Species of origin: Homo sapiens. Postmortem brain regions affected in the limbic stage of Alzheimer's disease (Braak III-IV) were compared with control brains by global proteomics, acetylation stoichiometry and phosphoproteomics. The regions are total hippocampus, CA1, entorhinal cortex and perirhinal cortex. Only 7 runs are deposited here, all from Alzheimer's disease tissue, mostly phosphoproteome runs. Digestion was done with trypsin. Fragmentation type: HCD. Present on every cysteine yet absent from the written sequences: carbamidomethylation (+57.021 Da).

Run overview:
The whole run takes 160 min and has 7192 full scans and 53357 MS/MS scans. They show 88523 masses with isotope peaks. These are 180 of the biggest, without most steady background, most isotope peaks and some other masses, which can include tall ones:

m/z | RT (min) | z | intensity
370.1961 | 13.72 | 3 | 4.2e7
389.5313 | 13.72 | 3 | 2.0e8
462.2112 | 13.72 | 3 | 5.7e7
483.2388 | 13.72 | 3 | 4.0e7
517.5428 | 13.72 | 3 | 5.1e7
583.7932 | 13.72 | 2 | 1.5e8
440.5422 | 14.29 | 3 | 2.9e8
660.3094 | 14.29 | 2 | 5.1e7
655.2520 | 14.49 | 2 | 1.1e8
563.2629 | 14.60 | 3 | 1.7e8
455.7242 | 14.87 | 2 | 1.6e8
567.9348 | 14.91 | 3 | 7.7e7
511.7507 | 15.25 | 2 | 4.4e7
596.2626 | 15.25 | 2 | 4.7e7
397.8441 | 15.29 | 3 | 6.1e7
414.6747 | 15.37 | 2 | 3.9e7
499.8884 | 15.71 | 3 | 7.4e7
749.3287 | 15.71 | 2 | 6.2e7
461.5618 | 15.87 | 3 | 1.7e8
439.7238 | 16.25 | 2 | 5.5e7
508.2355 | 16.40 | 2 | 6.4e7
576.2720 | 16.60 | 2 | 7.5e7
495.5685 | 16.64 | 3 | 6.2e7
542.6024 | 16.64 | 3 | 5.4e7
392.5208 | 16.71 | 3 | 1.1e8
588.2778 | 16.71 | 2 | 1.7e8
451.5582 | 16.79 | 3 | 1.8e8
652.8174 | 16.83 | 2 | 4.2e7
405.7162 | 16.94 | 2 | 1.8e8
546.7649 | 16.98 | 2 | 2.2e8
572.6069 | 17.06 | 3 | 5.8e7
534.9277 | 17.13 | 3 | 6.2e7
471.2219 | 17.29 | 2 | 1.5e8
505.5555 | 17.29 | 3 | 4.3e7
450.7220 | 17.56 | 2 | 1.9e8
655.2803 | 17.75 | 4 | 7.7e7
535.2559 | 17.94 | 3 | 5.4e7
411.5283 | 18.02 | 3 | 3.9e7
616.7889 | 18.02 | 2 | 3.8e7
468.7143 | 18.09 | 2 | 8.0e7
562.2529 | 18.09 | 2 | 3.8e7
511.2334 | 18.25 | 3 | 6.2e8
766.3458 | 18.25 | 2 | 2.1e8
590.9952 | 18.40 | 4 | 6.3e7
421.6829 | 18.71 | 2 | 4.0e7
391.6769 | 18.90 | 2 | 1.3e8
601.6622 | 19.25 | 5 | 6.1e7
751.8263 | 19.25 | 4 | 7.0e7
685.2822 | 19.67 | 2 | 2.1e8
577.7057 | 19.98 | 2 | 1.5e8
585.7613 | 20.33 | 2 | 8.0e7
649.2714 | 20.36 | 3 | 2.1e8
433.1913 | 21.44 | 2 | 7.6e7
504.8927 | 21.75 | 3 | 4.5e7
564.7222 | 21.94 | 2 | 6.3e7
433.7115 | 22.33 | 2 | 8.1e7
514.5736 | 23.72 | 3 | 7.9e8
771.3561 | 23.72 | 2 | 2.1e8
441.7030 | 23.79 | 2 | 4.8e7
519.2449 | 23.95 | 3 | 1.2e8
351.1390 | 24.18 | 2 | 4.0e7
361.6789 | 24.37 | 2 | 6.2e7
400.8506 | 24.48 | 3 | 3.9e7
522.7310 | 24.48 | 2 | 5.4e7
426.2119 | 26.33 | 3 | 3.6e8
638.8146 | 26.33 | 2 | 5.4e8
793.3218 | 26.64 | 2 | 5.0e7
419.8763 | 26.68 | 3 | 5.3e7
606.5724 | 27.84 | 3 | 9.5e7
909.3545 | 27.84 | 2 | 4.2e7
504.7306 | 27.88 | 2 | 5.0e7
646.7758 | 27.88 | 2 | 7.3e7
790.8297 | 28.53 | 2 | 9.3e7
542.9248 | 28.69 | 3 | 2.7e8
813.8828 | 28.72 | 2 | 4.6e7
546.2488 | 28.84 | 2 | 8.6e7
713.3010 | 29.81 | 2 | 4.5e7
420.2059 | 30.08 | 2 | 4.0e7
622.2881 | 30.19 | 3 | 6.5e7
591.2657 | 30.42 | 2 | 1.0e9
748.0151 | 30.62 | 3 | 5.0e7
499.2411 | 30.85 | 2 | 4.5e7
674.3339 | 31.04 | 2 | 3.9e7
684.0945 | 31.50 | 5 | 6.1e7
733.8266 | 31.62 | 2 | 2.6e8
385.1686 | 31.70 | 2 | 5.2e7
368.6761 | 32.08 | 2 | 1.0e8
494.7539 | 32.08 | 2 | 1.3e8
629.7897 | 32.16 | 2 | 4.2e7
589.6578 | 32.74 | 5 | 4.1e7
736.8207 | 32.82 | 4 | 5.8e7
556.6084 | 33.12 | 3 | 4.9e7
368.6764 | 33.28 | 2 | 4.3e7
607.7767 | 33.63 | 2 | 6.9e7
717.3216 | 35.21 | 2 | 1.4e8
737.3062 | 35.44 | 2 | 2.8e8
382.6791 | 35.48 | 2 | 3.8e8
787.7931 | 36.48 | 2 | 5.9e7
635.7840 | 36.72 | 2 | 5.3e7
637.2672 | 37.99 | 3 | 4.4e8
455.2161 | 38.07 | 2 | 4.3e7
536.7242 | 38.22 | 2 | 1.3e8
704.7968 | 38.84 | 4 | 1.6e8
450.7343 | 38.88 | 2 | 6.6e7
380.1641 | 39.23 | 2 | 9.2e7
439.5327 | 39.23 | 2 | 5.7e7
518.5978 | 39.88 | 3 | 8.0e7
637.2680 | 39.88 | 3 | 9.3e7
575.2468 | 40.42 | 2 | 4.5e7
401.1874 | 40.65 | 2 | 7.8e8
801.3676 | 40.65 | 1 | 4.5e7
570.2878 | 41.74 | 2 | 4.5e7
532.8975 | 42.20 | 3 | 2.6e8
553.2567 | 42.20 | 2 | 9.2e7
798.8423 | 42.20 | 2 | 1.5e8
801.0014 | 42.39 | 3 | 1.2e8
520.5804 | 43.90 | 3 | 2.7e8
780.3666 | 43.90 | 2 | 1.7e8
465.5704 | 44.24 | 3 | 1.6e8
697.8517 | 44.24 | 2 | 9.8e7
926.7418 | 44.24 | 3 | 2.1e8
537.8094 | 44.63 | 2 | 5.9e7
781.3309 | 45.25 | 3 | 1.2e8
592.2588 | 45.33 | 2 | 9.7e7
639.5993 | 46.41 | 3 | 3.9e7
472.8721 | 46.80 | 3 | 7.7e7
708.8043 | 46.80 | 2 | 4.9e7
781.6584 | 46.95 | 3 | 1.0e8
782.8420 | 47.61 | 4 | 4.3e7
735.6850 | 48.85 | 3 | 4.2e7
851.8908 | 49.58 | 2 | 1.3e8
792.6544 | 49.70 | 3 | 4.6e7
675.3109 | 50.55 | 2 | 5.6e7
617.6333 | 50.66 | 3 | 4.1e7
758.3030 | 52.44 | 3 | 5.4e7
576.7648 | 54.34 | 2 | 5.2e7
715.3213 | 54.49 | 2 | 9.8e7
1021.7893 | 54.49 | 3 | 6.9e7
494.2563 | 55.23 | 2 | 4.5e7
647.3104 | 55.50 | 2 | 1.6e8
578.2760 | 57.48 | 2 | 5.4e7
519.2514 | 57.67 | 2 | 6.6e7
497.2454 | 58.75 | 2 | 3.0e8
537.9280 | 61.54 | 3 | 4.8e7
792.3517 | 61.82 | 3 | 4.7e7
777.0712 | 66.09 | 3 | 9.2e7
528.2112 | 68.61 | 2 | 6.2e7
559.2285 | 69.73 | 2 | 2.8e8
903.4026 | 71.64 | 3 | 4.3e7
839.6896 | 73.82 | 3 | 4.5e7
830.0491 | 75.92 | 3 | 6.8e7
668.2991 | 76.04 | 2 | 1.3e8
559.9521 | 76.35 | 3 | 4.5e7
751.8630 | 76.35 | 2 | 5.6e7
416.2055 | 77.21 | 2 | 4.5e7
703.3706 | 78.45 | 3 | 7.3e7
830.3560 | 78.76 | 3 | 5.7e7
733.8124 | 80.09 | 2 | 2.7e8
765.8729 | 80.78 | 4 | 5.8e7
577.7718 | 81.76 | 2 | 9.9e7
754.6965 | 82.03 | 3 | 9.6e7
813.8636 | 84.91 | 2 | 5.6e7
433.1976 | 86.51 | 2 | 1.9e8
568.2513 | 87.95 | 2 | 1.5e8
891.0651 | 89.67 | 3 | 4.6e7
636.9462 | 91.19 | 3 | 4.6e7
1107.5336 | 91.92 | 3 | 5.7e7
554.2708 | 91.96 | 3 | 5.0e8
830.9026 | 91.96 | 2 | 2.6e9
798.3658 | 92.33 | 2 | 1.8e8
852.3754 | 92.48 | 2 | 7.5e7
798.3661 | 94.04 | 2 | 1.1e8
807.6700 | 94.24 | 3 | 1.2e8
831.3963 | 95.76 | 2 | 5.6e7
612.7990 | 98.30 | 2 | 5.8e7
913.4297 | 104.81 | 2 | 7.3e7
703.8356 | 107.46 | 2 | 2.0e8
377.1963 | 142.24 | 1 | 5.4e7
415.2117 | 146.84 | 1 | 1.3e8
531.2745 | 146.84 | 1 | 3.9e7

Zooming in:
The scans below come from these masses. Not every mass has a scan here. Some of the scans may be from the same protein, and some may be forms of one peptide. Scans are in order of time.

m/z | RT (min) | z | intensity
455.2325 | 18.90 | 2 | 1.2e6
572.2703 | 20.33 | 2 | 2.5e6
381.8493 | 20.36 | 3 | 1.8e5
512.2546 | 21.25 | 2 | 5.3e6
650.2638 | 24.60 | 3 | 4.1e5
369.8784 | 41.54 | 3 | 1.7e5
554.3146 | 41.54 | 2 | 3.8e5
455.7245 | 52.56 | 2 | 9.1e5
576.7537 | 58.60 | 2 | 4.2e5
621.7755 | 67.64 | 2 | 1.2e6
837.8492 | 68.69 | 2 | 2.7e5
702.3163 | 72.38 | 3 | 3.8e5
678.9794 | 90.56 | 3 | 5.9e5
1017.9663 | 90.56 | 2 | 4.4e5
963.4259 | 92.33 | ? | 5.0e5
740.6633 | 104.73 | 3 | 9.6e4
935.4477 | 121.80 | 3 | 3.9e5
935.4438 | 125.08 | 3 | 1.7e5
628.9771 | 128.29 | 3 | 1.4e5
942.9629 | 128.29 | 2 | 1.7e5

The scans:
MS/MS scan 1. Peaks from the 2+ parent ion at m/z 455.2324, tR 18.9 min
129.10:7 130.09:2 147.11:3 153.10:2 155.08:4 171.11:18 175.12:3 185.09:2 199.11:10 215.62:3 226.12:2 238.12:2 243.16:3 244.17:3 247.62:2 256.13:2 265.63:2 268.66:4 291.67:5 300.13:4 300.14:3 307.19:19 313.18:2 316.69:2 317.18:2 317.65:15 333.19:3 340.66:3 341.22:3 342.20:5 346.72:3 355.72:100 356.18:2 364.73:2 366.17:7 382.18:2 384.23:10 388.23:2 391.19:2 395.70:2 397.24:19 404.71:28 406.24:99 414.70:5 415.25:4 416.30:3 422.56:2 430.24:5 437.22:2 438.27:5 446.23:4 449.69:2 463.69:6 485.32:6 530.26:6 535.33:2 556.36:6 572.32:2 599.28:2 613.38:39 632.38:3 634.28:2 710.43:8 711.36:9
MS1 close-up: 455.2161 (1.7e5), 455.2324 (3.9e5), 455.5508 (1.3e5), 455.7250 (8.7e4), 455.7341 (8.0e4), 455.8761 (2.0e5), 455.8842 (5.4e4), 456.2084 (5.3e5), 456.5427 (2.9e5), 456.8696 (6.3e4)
Peptide call: TPGAS(ph)LRK, near certain, 99%
Protein: Neurofibromin (NF1, P21359)
Identified fragments:
ion	m/z
y1+	147.11
y3+	416.30
y6+	711.36
y6++	356.18
y7++	404.71
b2+	199.11
b3+	256.13
b7++	382.18
y1-H2O+	129.10
y1-NH3+	130.09
y4-H3PO4+	485.32
y4-H3PO4++	243.16
y5-H3PO4+	556.36
y6-H3PO4+	613.38
y6-H3PO4++	307.19
y7-H3PO4+	710.43
y7-H3PO4++	355.72
y7-H2O++	395.70
b3-H2O+	238.12
b7-H3PO4++	333.19
a2+	171.11
parent-H3PO4++	406.24
parent-H2O++	446.23
internal-PG	155.08
internal-PGA	226.12

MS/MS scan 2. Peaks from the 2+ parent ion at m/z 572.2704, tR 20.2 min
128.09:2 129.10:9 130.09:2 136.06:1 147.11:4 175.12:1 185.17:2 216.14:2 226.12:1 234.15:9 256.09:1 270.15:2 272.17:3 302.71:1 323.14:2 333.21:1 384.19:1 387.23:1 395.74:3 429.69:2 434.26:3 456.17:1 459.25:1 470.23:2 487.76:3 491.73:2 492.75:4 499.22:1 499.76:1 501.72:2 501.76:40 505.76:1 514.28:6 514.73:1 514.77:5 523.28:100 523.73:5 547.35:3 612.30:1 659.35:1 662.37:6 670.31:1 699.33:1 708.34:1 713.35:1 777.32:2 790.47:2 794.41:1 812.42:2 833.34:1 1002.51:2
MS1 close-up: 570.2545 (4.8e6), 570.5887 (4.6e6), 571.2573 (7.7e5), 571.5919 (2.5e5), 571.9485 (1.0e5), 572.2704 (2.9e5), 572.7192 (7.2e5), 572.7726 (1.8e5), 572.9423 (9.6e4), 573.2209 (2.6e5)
Peptide call: AS(ph)DKDITVSK, near certain, 99%
Protein: Nuclear pore complex protein Nup153 (NUP153, P49790)
Identified fragments:
ion	m/z
y1+	147.11
y2+	234.15
y3+	333.21
y4+	434.26
y5+	547.35
y6+	662.37
y7+	790.47
y7++	395.74
b9++	499.22
y1-H2O+	129.10
y1-NH3+	130.09
y2-H2O+	216.14
y7-NH3++	387.23
y9-H3PO4++	487.76
b3-H3PO4+	256.09
b4-H3PO4+	384.19
b6-H3PO4+	612.30
b7-H3PO4+	713.35
b8-H3PO4+	812.42
parent-H3PO4++	523.28

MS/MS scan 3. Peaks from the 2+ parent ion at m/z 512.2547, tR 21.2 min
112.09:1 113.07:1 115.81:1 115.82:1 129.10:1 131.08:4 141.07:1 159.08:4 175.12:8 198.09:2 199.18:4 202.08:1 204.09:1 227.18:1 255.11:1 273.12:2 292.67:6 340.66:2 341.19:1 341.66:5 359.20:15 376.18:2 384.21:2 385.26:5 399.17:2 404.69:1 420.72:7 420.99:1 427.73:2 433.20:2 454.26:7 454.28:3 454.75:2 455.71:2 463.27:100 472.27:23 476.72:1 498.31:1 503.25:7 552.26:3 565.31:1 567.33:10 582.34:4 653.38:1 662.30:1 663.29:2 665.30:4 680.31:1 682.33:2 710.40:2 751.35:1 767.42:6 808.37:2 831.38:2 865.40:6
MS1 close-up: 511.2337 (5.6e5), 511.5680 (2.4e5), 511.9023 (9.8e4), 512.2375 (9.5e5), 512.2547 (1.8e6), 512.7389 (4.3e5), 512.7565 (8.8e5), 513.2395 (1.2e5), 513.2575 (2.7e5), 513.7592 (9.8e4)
Peptide call: LLDRS(ph)PSR, very likely, 90%
Protein: Cyclin-dependent kinase-like 5 (CDKL5, O76039)
Identified fragments:
ion	m/z
y1+	175.12
y3+	359.20
y5++	341.66
y6++	399.17
y7++	455.71
b2+	227.18
b4+	498.31
b5+	665.30
y3-H2O+	341.19
y5-H3PO4++	292.67
b5-H3PO4+	567.33
b7-H2O+	831.38
a2+	199.18
parent-H3PO4++	463.27
parent-H2O++	503.25
R-NH3 immonium	112.09

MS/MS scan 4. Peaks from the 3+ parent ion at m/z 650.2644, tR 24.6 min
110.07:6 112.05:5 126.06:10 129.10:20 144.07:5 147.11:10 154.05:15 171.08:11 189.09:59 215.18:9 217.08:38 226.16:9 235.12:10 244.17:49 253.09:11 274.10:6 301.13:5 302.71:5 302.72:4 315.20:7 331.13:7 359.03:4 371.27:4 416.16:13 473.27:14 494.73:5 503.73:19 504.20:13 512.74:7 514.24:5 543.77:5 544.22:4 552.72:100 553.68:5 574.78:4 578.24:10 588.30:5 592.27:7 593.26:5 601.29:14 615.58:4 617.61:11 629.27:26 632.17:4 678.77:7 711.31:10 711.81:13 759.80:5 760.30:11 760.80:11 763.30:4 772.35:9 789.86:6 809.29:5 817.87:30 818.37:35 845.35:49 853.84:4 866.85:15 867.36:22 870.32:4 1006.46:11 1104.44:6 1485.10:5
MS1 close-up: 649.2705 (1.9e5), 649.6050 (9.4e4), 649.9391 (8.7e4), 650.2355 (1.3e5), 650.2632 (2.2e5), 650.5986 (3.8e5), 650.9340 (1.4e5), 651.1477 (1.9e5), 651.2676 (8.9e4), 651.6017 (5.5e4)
Peptide call: SEGGVYHDPHS(ph)DDGTAPK, near certain, 99%
Protein: Cyclin-dependent kinase-like 5 (CDKL5, O76039)
Identified fragments:
ion	m/z
y1+	147.11
y2+	244.17
y3+	315.20
y5+	473.27
y6+	588.30
y8+	870.32
y9++	504.20
y10+	1104.44
y10++	552.72
y12++	678.77
y13++	760.30
y16++	866.85
y16+++	578.24
b2+	217.08
b3+	274.10
b4+	331.13
b6+	593.26
b8+	845.35
y1-H2O+	129.10
y2-H2O+	226.16
y8-H3PO4+	772.35
y10-H3PO4+	1006.46
y10-H3PO4++	503.73
y13-H3PO4++	711.31
y16-H3PO4++	817.87
a2+	189.09
parent-H3PO4+++	617.61
internal-PH	235.12
internal-HD	253.09
internal-YH	301.13
internal-YHD	416.16
internal-PHS(ph)DD	632.17
H immonium	110.07
y13-H3PO4++ 13C	711.81
y13++ 13C	760.80
y16-H3PO4++ 13C	818.37
y16++ 13C	867.36

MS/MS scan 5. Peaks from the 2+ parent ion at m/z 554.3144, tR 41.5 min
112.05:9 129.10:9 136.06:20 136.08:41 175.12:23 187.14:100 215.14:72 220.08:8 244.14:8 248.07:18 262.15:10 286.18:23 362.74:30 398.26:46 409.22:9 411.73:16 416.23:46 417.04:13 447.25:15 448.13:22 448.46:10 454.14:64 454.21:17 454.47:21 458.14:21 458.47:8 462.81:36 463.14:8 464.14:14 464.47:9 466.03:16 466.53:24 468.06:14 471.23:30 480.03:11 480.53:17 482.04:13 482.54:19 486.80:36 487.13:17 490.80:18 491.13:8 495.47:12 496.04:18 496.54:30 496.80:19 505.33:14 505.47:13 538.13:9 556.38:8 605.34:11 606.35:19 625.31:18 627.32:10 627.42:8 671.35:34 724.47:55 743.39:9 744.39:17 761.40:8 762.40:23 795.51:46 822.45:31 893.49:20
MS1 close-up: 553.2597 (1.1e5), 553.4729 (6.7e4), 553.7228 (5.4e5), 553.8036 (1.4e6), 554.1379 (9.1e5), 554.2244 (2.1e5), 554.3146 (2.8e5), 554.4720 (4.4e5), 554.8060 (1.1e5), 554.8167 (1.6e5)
Peptide call: TIAPALVS(ph)KK, very likely, 90%
Protein: Alpha-enolase (ENO1, P06733)
Identified fragments:
ion	m/z
y7+	822.45
y7++	411.73
y8+	893.49
y8++	447.25
b2+	215.14
b3+	286.18
y1-H2O+	129.10
y5-H3PO4+	556.38
y6-H3PO4+	627.42
y7-H3PO4+	724.47
y7-H3PO4++	362.74
y8-H3PO4+	795.51
y8-H3PO4++	398.26
a2+	187.14
parent-H3PO4++	505.33

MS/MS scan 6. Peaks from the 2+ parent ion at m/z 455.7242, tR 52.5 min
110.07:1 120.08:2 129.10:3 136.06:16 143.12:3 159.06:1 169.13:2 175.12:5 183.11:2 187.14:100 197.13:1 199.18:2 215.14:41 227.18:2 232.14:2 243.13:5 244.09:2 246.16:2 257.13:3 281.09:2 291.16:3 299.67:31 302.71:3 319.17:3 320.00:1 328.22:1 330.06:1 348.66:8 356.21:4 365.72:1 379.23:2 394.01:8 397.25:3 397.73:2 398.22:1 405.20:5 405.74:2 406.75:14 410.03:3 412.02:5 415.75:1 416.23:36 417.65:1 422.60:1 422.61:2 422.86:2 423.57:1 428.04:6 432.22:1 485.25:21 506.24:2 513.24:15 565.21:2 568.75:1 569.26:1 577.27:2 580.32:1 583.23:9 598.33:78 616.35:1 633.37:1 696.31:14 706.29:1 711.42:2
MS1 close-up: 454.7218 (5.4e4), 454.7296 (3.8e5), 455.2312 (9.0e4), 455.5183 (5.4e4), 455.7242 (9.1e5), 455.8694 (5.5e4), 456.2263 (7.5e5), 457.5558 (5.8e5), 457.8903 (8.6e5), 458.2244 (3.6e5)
Peptide call: TLLS(ph)PSGR, near certain, 99%
Protein: Cyclin-dependent kinase-like 5 (CDKL5, O76039)
Identified fragments:
ion	m/z
y1+	175.12
y2+	232.14
y3+	319.17
y4+	416.23
y5+	583.23
y6+	696.31
y6++	348.66
y7++	405.20
b2+	215.14
b3+	328.22
y4-H2O+	398.22
y5-H3PO4+	485.25
y5-H2O+	565.21
y5-H3PO4++	243.13
y6-H3PO4+	598.33
y6-H3PO4++	299.67
y7-H3PO4+	711.42
y7-H3PO4++	356.21
b2-H2O+	197.13
b4-H3PO4+	397.25
a2+	187.14
internal-LL-CO	199.18
internal-LL	227.18
internal-LS(ph)	281.09

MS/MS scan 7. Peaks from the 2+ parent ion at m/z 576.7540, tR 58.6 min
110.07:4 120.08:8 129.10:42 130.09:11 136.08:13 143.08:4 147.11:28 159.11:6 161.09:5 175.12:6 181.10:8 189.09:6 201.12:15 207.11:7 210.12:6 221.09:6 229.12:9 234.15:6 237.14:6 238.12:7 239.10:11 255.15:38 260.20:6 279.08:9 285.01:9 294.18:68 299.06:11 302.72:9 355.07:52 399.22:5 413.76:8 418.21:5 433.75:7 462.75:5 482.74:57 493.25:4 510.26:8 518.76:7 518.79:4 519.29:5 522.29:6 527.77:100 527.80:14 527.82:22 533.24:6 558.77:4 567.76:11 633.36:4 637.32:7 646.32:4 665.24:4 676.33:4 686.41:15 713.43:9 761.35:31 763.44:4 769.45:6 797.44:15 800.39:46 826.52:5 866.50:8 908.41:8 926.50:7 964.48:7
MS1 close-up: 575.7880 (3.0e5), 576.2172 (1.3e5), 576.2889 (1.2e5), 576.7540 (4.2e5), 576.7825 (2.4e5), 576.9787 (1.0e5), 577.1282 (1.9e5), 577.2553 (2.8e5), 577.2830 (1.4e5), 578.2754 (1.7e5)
Peptide call: S(ph)GKYDLDFK, near certain, 99%
Protein: Alpha-enolase (ENO1, P06733)
Identified fragments:
ion	m/z
y1+	147.11
y2+	294.18
y4+	522.29
y5+	637.32
y6+	800.39
y8++	493.25
y1-H2O+	129.10
y1-NH3+	130.09
b3-H3PO4+	255.15
b4-H3PO4+	418.21
b5-H3PO4+	533.24
b6-H3PO4+	646.32
b7-H3PO4+	761.35
b8-H3PO4+	908.41
parent-H3PO4++	527.77
internal-DL-CO	201.12
internal-DL	229.12
F immonium	120.08
Y immonium	136.08

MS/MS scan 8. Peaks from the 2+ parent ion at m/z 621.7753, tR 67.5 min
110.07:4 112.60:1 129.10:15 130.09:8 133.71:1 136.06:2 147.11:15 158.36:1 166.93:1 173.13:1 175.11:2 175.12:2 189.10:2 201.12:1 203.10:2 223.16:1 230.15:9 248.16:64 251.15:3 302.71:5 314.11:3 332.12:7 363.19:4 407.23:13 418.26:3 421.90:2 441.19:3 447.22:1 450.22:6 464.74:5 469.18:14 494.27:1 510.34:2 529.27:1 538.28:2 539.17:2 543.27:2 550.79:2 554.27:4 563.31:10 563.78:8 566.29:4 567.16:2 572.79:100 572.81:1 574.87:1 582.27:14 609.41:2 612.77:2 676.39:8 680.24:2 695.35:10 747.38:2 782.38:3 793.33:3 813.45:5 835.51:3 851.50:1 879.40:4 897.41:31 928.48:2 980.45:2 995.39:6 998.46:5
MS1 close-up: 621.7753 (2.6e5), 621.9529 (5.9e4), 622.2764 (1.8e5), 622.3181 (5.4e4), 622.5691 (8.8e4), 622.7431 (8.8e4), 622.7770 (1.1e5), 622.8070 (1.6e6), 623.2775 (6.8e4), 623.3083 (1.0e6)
Peptide call: S(ph)FDHLISDTK, near certain, 99%
Protein: Neurofibromin (NF1, P21359)
Identified fragments:
ion	m/z
y1+	147.11
y2+	248.16
y3+	363.19
y4+	450.22
y5+	563.31
y6+	676.39
y7+	813.45
y7++	407.23
y8+	928.48
y8++	464.74
y9++	538.28
b4+	567.16
b5+	680.24
b6+	793.33
b8+	995.39
y1-H2O+	129.10
y1-NH3+	130.09
y2-H2O+	230.15
y9-H2O++	529.27
b3-H3PO4+	332.12
b4-H3PO4+	469.18
b5-H3PO4+	582.27
b6-H3PO4+	695.35
b7-H3PO4+	782.38
b8-H3PO4+	897.41
b9-H3PO4+	998.46
a4+	539.17
parent-H3PO4++	572.79
parent-H2O++	612.77
internal-IS-CO	173.13
internal-IS	201.12
internal-HL-CO	223.16
internal-HL	251.15
H immonium	110.07

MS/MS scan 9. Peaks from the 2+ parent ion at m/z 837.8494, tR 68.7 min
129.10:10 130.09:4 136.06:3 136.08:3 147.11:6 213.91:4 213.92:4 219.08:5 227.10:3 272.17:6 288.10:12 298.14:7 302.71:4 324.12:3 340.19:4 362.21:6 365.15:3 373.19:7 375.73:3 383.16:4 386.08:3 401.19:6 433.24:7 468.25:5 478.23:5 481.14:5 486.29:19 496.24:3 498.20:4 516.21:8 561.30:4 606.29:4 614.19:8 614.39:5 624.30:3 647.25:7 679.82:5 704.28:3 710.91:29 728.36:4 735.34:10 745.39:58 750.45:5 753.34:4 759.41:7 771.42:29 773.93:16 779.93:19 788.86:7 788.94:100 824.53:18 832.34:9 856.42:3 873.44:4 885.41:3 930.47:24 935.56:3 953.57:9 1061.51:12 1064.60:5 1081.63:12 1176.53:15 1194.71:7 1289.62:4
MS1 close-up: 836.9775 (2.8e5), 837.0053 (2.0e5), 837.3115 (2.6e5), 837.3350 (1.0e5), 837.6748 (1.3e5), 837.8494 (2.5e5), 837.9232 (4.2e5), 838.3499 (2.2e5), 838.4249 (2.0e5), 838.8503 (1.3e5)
Peptide call: SMS(ph)LDMGQPSQANTK, near certain, 98%
Protein: Neurofibromin (NF1, P21359)
Identified fragments:
ion	m/z
y1+	147.11
y3+	362.21
y4+	433.24
y5+	561.30
y7+	745.39
y8+	873.44
y9+	930.47
y10+	1061.51
y11+	1176.53
y12+	1289.62
b2+	219.08
b3+	386.08
b5+	614.19
y1-H2O+	129.10
y1-NH3+	130.09
y7-NH3+	728.36
y8-NH3+	856.42
y13-H3PO4++	679.82
b3-H3PO4+	288.10
b4-H3PO4+	401.19
b5-H3PO4+	516.21
b6-H3PO4+	647.25
b7-H3PO4+	704.28
b8-H3PO4+	832.34
parent-H3PO4++	788.86

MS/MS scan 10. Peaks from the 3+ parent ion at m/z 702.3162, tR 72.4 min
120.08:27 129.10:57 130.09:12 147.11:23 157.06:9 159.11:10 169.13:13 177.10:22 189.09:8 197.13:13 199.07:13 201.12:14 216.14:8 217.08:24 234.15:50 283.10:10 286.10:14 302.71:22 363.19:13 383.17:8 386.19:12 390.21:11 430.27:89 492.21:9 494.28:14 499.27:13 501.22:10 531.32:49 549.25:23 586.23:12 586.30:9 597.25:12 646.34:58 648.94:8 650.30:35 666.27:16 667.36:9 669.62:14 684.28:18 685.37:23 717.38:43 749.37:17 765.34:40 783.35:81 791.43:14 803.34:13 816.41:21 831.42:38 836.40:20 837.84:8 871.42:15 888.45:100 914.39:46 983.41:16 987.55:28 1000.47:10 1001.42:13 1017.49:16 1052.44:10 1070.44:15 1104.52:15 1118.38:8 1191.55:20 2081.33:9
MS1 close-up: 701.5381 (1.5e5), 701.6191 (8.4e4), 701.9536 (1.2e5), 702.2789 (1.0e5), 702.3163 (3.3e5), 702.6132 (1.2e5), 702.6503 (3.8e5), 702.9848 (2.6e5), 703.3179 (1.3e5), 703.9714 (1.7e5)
Peptide call: KGS(ph)MISVMSSEGNADTPVSK, near certain, 99%
Protein: Neurofibromin (NF1, P21359)
Identified fragments:
ion	m/z
y1+	147.11
y2+	234.15
y4+	430.27
y5+	531.32
y6+	646.34
y7+	717.38
y8+	831.42
y9+	888.45
y10+	1017.49
y11+	1104.52
y12+	1191.55
b5+	597.25
b6+	684.28
b7+	783.35
b8+	914.39
b9+	1001.42
b9++	501.22
y1-H2O+	129.10
y1-NH3+	130.09
y2-H2O+	216.14
y9-NH3+	871.42
y10-NH3+	1000.47
b4-H3PO4+	386.19
b5-H3PO4+	499.27
b6-H3PO4+	586.30
b6-H2O+	666.27
b7-H3PO4+	685.37
b7-H2O+	765.34
b7-H2O++	383.17
b8-H3PO4+	816.41
b9-H2O+	983.41
b9-H2O++	492.21
b10-H2O+	1070.44
internal-PV-CO	169.13
internal-SE-CO	189.09
internal-PV	197.13
internal-SE-H2O	199.07
internal-IS	201.12
internal-SE	217.08

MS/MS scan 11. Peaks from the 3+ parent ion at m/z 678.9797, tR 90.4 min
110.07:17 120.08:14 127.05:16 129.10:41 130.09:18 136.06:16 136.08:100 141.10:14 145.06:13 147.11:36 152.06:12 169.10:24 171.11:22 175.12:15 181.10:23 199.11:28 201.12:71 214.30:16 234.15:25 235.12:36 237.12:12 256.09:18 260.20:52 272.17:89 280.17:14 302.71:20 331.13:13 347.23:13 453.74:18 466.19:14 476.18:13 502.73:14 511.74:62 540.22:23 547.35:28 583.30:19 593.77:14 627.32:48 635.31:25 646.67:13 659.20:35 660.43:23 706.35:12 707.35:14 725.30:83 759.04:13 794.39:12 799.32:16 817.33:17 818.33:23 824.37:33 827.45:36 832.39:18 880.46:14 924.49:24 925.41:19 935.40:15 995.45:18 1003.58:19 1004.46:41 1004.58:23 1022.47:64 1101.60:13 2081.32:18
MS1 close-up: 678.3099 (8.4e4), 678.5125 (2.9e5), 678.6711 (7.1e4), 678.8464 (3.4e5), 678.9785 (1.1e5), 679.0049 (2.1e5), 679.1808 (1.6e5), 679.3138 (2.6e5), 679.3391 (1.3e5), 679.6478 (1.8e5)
Peptide call: GSEGYLAATYPTVGQTS(ph)PR, very likely, 90%; or GSEGYLAATYPTVGQT(ph)SPR, long shot, 10%
Localization is not certain.
Protein: Neurofibromin (NF1, P21359)
Identified fragments, taking the likeliest candidate:
ion	m/z
y1+	175.12
y2+	272.17
y4+	540.22
y6+	725.30
y7+	824.37
y8+	925.41
y9+	1022.47
y9++	511.74
b2+	145.06
b4+	331.13
y6-H3PO4+	627.32
y9-H3PO4+	924.49
y9-H2O+	1004.46
y9-H2O++	502.73
b2-H2O+	127.05
b3-H2O+	256.09
b5-H2O+	476.18
b9-H2O+	832.39
b10-H2O+	995.45
internal-PT-CO	171.11
internal-PT-H2O	181.10
internal-PT	199.11
internal-TV	201.12
Y immonium	136.08

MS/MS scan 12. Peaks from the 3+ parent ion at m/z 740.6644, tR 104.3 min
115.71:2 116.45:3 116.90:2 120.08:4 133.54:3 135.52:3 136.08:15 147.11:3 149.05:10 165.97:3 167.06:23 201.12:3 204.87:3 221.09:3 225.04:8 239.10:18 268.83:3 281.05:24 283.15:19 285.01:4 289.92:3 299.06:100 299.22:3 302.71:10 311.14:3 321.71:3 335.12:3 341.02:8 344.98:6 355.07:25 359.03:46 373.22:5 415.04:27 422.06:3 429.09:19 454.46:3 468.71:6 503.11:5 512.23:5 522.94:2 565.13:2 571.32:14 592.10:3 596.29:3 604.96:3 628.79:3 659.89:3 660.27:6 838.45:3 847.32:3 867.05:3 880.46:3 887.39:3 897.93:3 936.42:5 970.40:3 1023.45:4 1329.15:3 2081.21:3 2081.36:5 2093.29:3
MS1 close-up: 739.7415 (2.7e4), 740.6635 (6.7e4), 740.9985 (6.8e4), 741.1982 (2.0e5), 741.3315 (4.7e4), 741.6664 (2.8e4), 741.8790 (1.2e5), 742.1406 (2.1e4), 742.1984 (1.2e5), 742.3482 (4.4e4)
Peptide call: YFPSSCLDLNSPTS(ph)PTPTR, likely, 80%; or YFPSSCLDLNSPT(ph)SPTPTR, long shot, 10%
Localization is not certain.
Protein: Cyclin-dependent kinase-like 5 (CDKL5, O76039)
Identified fragments, taking the likeliest candidate:
ion	m/z
y3+	373.22
y5+	571.32
y8+	936.42
y8++	468.71
y9+	1023.45
y9++	512.23
b2+	311.14
b8+	970.40
y8-H3PO4+	838.45
a2+	283.15
F immonium	120.08
Y immonium	136.08

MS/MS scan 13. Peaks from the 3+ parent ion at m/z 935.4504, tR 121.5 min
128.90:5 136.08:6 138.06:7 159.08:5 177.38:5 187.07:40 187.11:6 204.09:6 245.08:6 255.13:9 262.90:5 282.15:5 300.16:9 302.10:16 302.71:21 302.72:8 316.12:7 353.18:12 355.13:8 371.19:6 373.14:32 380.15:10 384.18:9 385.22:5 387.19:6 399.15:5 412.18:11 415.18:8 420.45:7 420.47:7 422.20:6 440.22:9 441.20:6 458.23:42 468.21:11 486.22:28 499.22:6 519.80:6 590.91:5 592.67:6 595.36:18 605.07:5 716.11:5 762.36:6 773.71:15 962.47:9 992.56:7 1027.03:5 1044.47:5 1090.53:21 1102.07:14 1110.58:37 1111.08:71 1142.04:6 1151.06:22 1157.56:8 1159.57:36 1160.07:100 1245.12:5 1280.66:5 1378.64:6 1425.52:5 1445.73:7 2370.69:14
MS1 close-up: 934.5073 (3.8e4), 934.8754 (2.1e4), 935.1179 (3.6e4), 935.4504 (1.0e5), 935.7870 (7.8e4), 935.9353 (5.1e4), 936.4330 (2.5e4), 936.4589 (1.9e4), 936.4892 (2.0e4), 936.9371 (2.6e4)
Peptide call: ADEGLPANESFLNGNLAGASLS(ph)PLHTK as its M+1 isotope, likely, 70%; or ADEGLPANESFLN(deam)GNLAGASLS(ph)PLHTK, long shot, 10%
The 1 Da shift has two readings: isotope or deamidation.
Protein: Cyclin-dependent kinase-like 5 (CDKL5, O76039)
Identified fragments, taking the likeliest candidate:
ion	m/z
y3+	385.22
y5+	595.36
y6+	762.36
y8+	962.47
y10+	1090.53
y14+	1445.73
y22++	1159.57
b2+	187.07
b3+	316.12
b4+	373.14
b5+	486.22
y10-H3PO4+	992.56
y22-H3PO4++	1110.58
y22-NH3++	1151.06
b4-H2O+	355.13
b5-H2O+	468.21
a2+	159.08
a5+	458.23
internal-EGL-H2O	282.15
internal-EGL	300.16
internal-DEG	302.10
internal-PANE	412.18
internal-DEGL	415.18
internal-PANES	499.22
y22-H3PO4++ 13C	1111.08
y22++ 13C	1160.07

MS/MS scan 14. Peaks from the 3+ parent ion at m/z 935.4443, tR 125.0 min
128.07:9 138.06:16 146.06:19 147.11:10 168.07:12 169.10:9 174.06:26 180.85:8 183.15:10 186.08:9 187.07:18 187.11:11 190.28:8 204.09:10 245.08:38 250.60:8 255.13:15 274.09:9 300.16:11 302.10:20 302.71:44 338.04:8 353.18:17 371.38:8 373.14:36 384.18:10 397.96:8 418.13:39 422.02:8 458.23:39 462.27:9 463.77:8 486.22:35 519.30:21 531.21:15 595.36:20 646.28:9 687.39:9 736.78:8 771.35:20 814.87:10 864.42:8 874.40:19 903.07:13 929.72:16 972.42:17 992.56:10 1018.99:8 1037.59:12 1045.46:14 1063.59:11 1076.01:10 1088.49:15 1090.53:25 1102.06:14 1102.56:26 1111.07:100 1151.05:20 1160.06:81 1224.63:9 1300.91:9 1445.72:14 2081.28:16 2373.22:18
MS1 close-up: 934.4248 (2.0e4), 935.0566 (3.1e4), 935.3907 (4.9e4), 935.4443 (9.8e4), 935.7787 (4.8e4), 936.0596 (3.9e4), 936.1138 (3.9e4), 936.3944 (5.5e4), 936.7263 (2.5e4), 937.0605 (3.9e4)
Peptide call: ADEGLPANESFLN(deam)GNLAGAS(ph)LSPLHTK, likely, 80%; or ADEGLPAN(deam)ESFLNGNLAGAS(ph)LSPLHTK, long shot, 5%
Protein: Cyclin-dependent kinase-like 5 (CDKL5, O76039)
Identified fragments, taking the likeliest candidate:
ion	m/z
y1+	147.11
y5+	595.36
y10+	1090.53
y14+	1445.72
y19++	1018.99
y20++	1076.01
y22++	1160.06
b2+	187.07
b4+	373.14
b5+	486.22
y10-H3PO4+	992.56
y11-H3PO4+	1063.59
y22-H3PO4++	1111.07
y22-H2O++	1151.05
a5+	458.23
internal-EGL	300.16
internal-DEG	302.10
internal-PANESF	646.28

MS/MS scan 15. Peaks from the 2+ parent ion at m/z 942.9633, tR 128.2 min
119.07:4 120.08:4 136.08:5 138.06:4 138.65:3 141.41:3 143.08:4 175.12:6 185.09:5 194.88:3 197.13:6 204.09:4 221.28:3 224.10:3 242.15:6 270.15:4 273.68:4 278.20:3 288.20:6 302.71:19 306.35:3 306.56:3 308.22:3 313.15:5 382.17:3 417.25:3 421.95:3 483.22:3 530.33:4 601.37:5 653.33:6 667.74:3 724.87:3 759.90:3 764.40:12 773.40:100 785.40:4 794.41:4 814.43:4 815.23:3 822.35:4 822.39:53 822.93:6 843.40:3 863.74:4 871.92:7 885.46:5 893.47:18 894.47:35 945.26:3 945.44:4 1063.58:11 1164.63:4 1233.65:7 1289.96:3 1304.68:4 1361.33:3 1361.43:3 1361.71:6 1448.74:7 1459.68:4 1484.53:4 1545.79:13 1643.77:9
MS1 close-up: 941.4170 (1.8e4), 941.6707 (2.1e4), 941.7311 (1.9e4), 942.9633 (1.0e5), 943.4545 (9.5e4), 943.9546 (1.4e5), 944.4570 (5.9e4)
Peptide call: AAVPSGAS(ph)TGIYEALELR, near certain, 98%
Protein: Alpha-enolase (ENO1, P06733) (or a close relative)
Identified fragments:
ion	m/z
y1+	175.12
y2+	288.20
y3+	417.25
y4+	530.33
y5+	601.37
y7+	893.47
y9+	1063.58
y10+	1164.63
y13+	1459.68
y15+	1643.77
y15++	822.39
y16++	871.92
b2+	143.08
b3+	242.15
b9+	822.35
y11-H3PO4+	1233.65
y12-H3PO4+	1304.68
y13-H3PO4+	1361.71
y14-H3PO4+	1448.74
y14-H3PO4++	724.87
y15-H3PO4+	1545.79
y15-H3PO4++	773.40
y16-H3PO4++	822.93
b11-H3PO4+	894.47
internal-PS	185.09
internal-VP	197.13
internal-PSGA	313.15
Y immonium	136.08

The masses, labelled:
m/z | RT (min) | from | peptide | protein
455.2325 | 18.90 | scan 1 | TPGAS(ph)LRK | NF1
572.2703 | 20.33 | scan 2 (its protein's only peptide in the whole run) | AS(ph)DKDITVSK | NUP153 (rests on one peptide)
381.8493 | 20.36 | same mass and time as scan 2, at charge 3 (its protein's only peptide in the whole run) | AS(ph)DKDITVSK | NUP153 (rests on one peptide)
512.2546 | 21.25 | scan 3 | LLDRS(ph)PSR | CDKL5
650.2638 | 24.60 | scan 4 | SEGGVYHDPHS(ph)DDGTAPK | CDKL5
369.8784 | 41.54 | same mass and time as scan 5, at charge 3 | TIAPALVS(ph)KK | ENO1
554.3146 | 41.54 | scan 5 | TIAPALVS(ph)KK | ENO1
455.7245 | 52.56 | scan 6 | TLLS(ph)PSGR | CDKL5
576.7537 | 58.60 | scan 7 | S(ph)GKYDLDFK | ENO1
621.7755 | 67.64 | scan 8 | S(ph)FDHLISDTK | NF1
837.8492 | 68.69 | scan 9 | SMS(ph)LDMGQPSQANTK | NF1
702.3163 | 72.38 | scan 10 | KGS(ph)MISVMSSEGNADTPVSK | NF1
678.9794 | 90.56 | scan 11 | GSEGYLAATYPTVGQTS(ph)PR (site uncertain) | NF1
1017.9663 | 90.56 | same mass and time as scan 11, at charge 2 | GSEGYLAATYPTVGQTS(ph)PR (site uncertain) | NF1
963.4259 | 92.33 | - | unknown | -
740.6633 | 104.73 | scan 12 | YFPSSCLDLNSPTS(ph)PTPTR (site uncertain) | CDKL5
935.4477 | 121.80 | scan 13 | ADEGLPANESFLNGNLAGASLS(ph)PLHTK as its M+1 isotope (uncertain) | CDKL5
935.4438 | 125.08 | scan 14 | ADEGLPANESFLN(deam)GNLAGAS(ph)LSPLHTK (uncertain) | CDKL5
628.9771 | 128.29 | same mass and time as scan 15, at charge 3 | AAVPSGAS(ph)TGIYEALELR | ENO1 (or a close relative)
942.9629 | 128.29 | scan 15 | AAVPSGAS(ph)TGIYEALELR | ENO1 (or a close relative)

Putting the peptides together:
- Scans 1, 8, 9, 10 and 11: 5 peptides of Neurofibromin (NF1, P21359). These scans cover residues 653-660, 874-893, 2499-2517, 2521-2535 and 2543-2552 of its 2839 residues.
- Scans 3, 4, 6, 12, 13 and 14: 5 peptides of Cyclin-dependent kinase-like 5 (CDKL5, O76039). These scans cover residues 302-309, 356-382, 516-534, 540-547 and 681-698 of its 960 residues.
- Scans 5, 7 and 15: 3 peptides of Alpha-enolase (ENO1, P06733). These scans cover residues 33-50, 72-81 and 254-262 of its 434 residues. 1 of the peptides could also come from a close relative.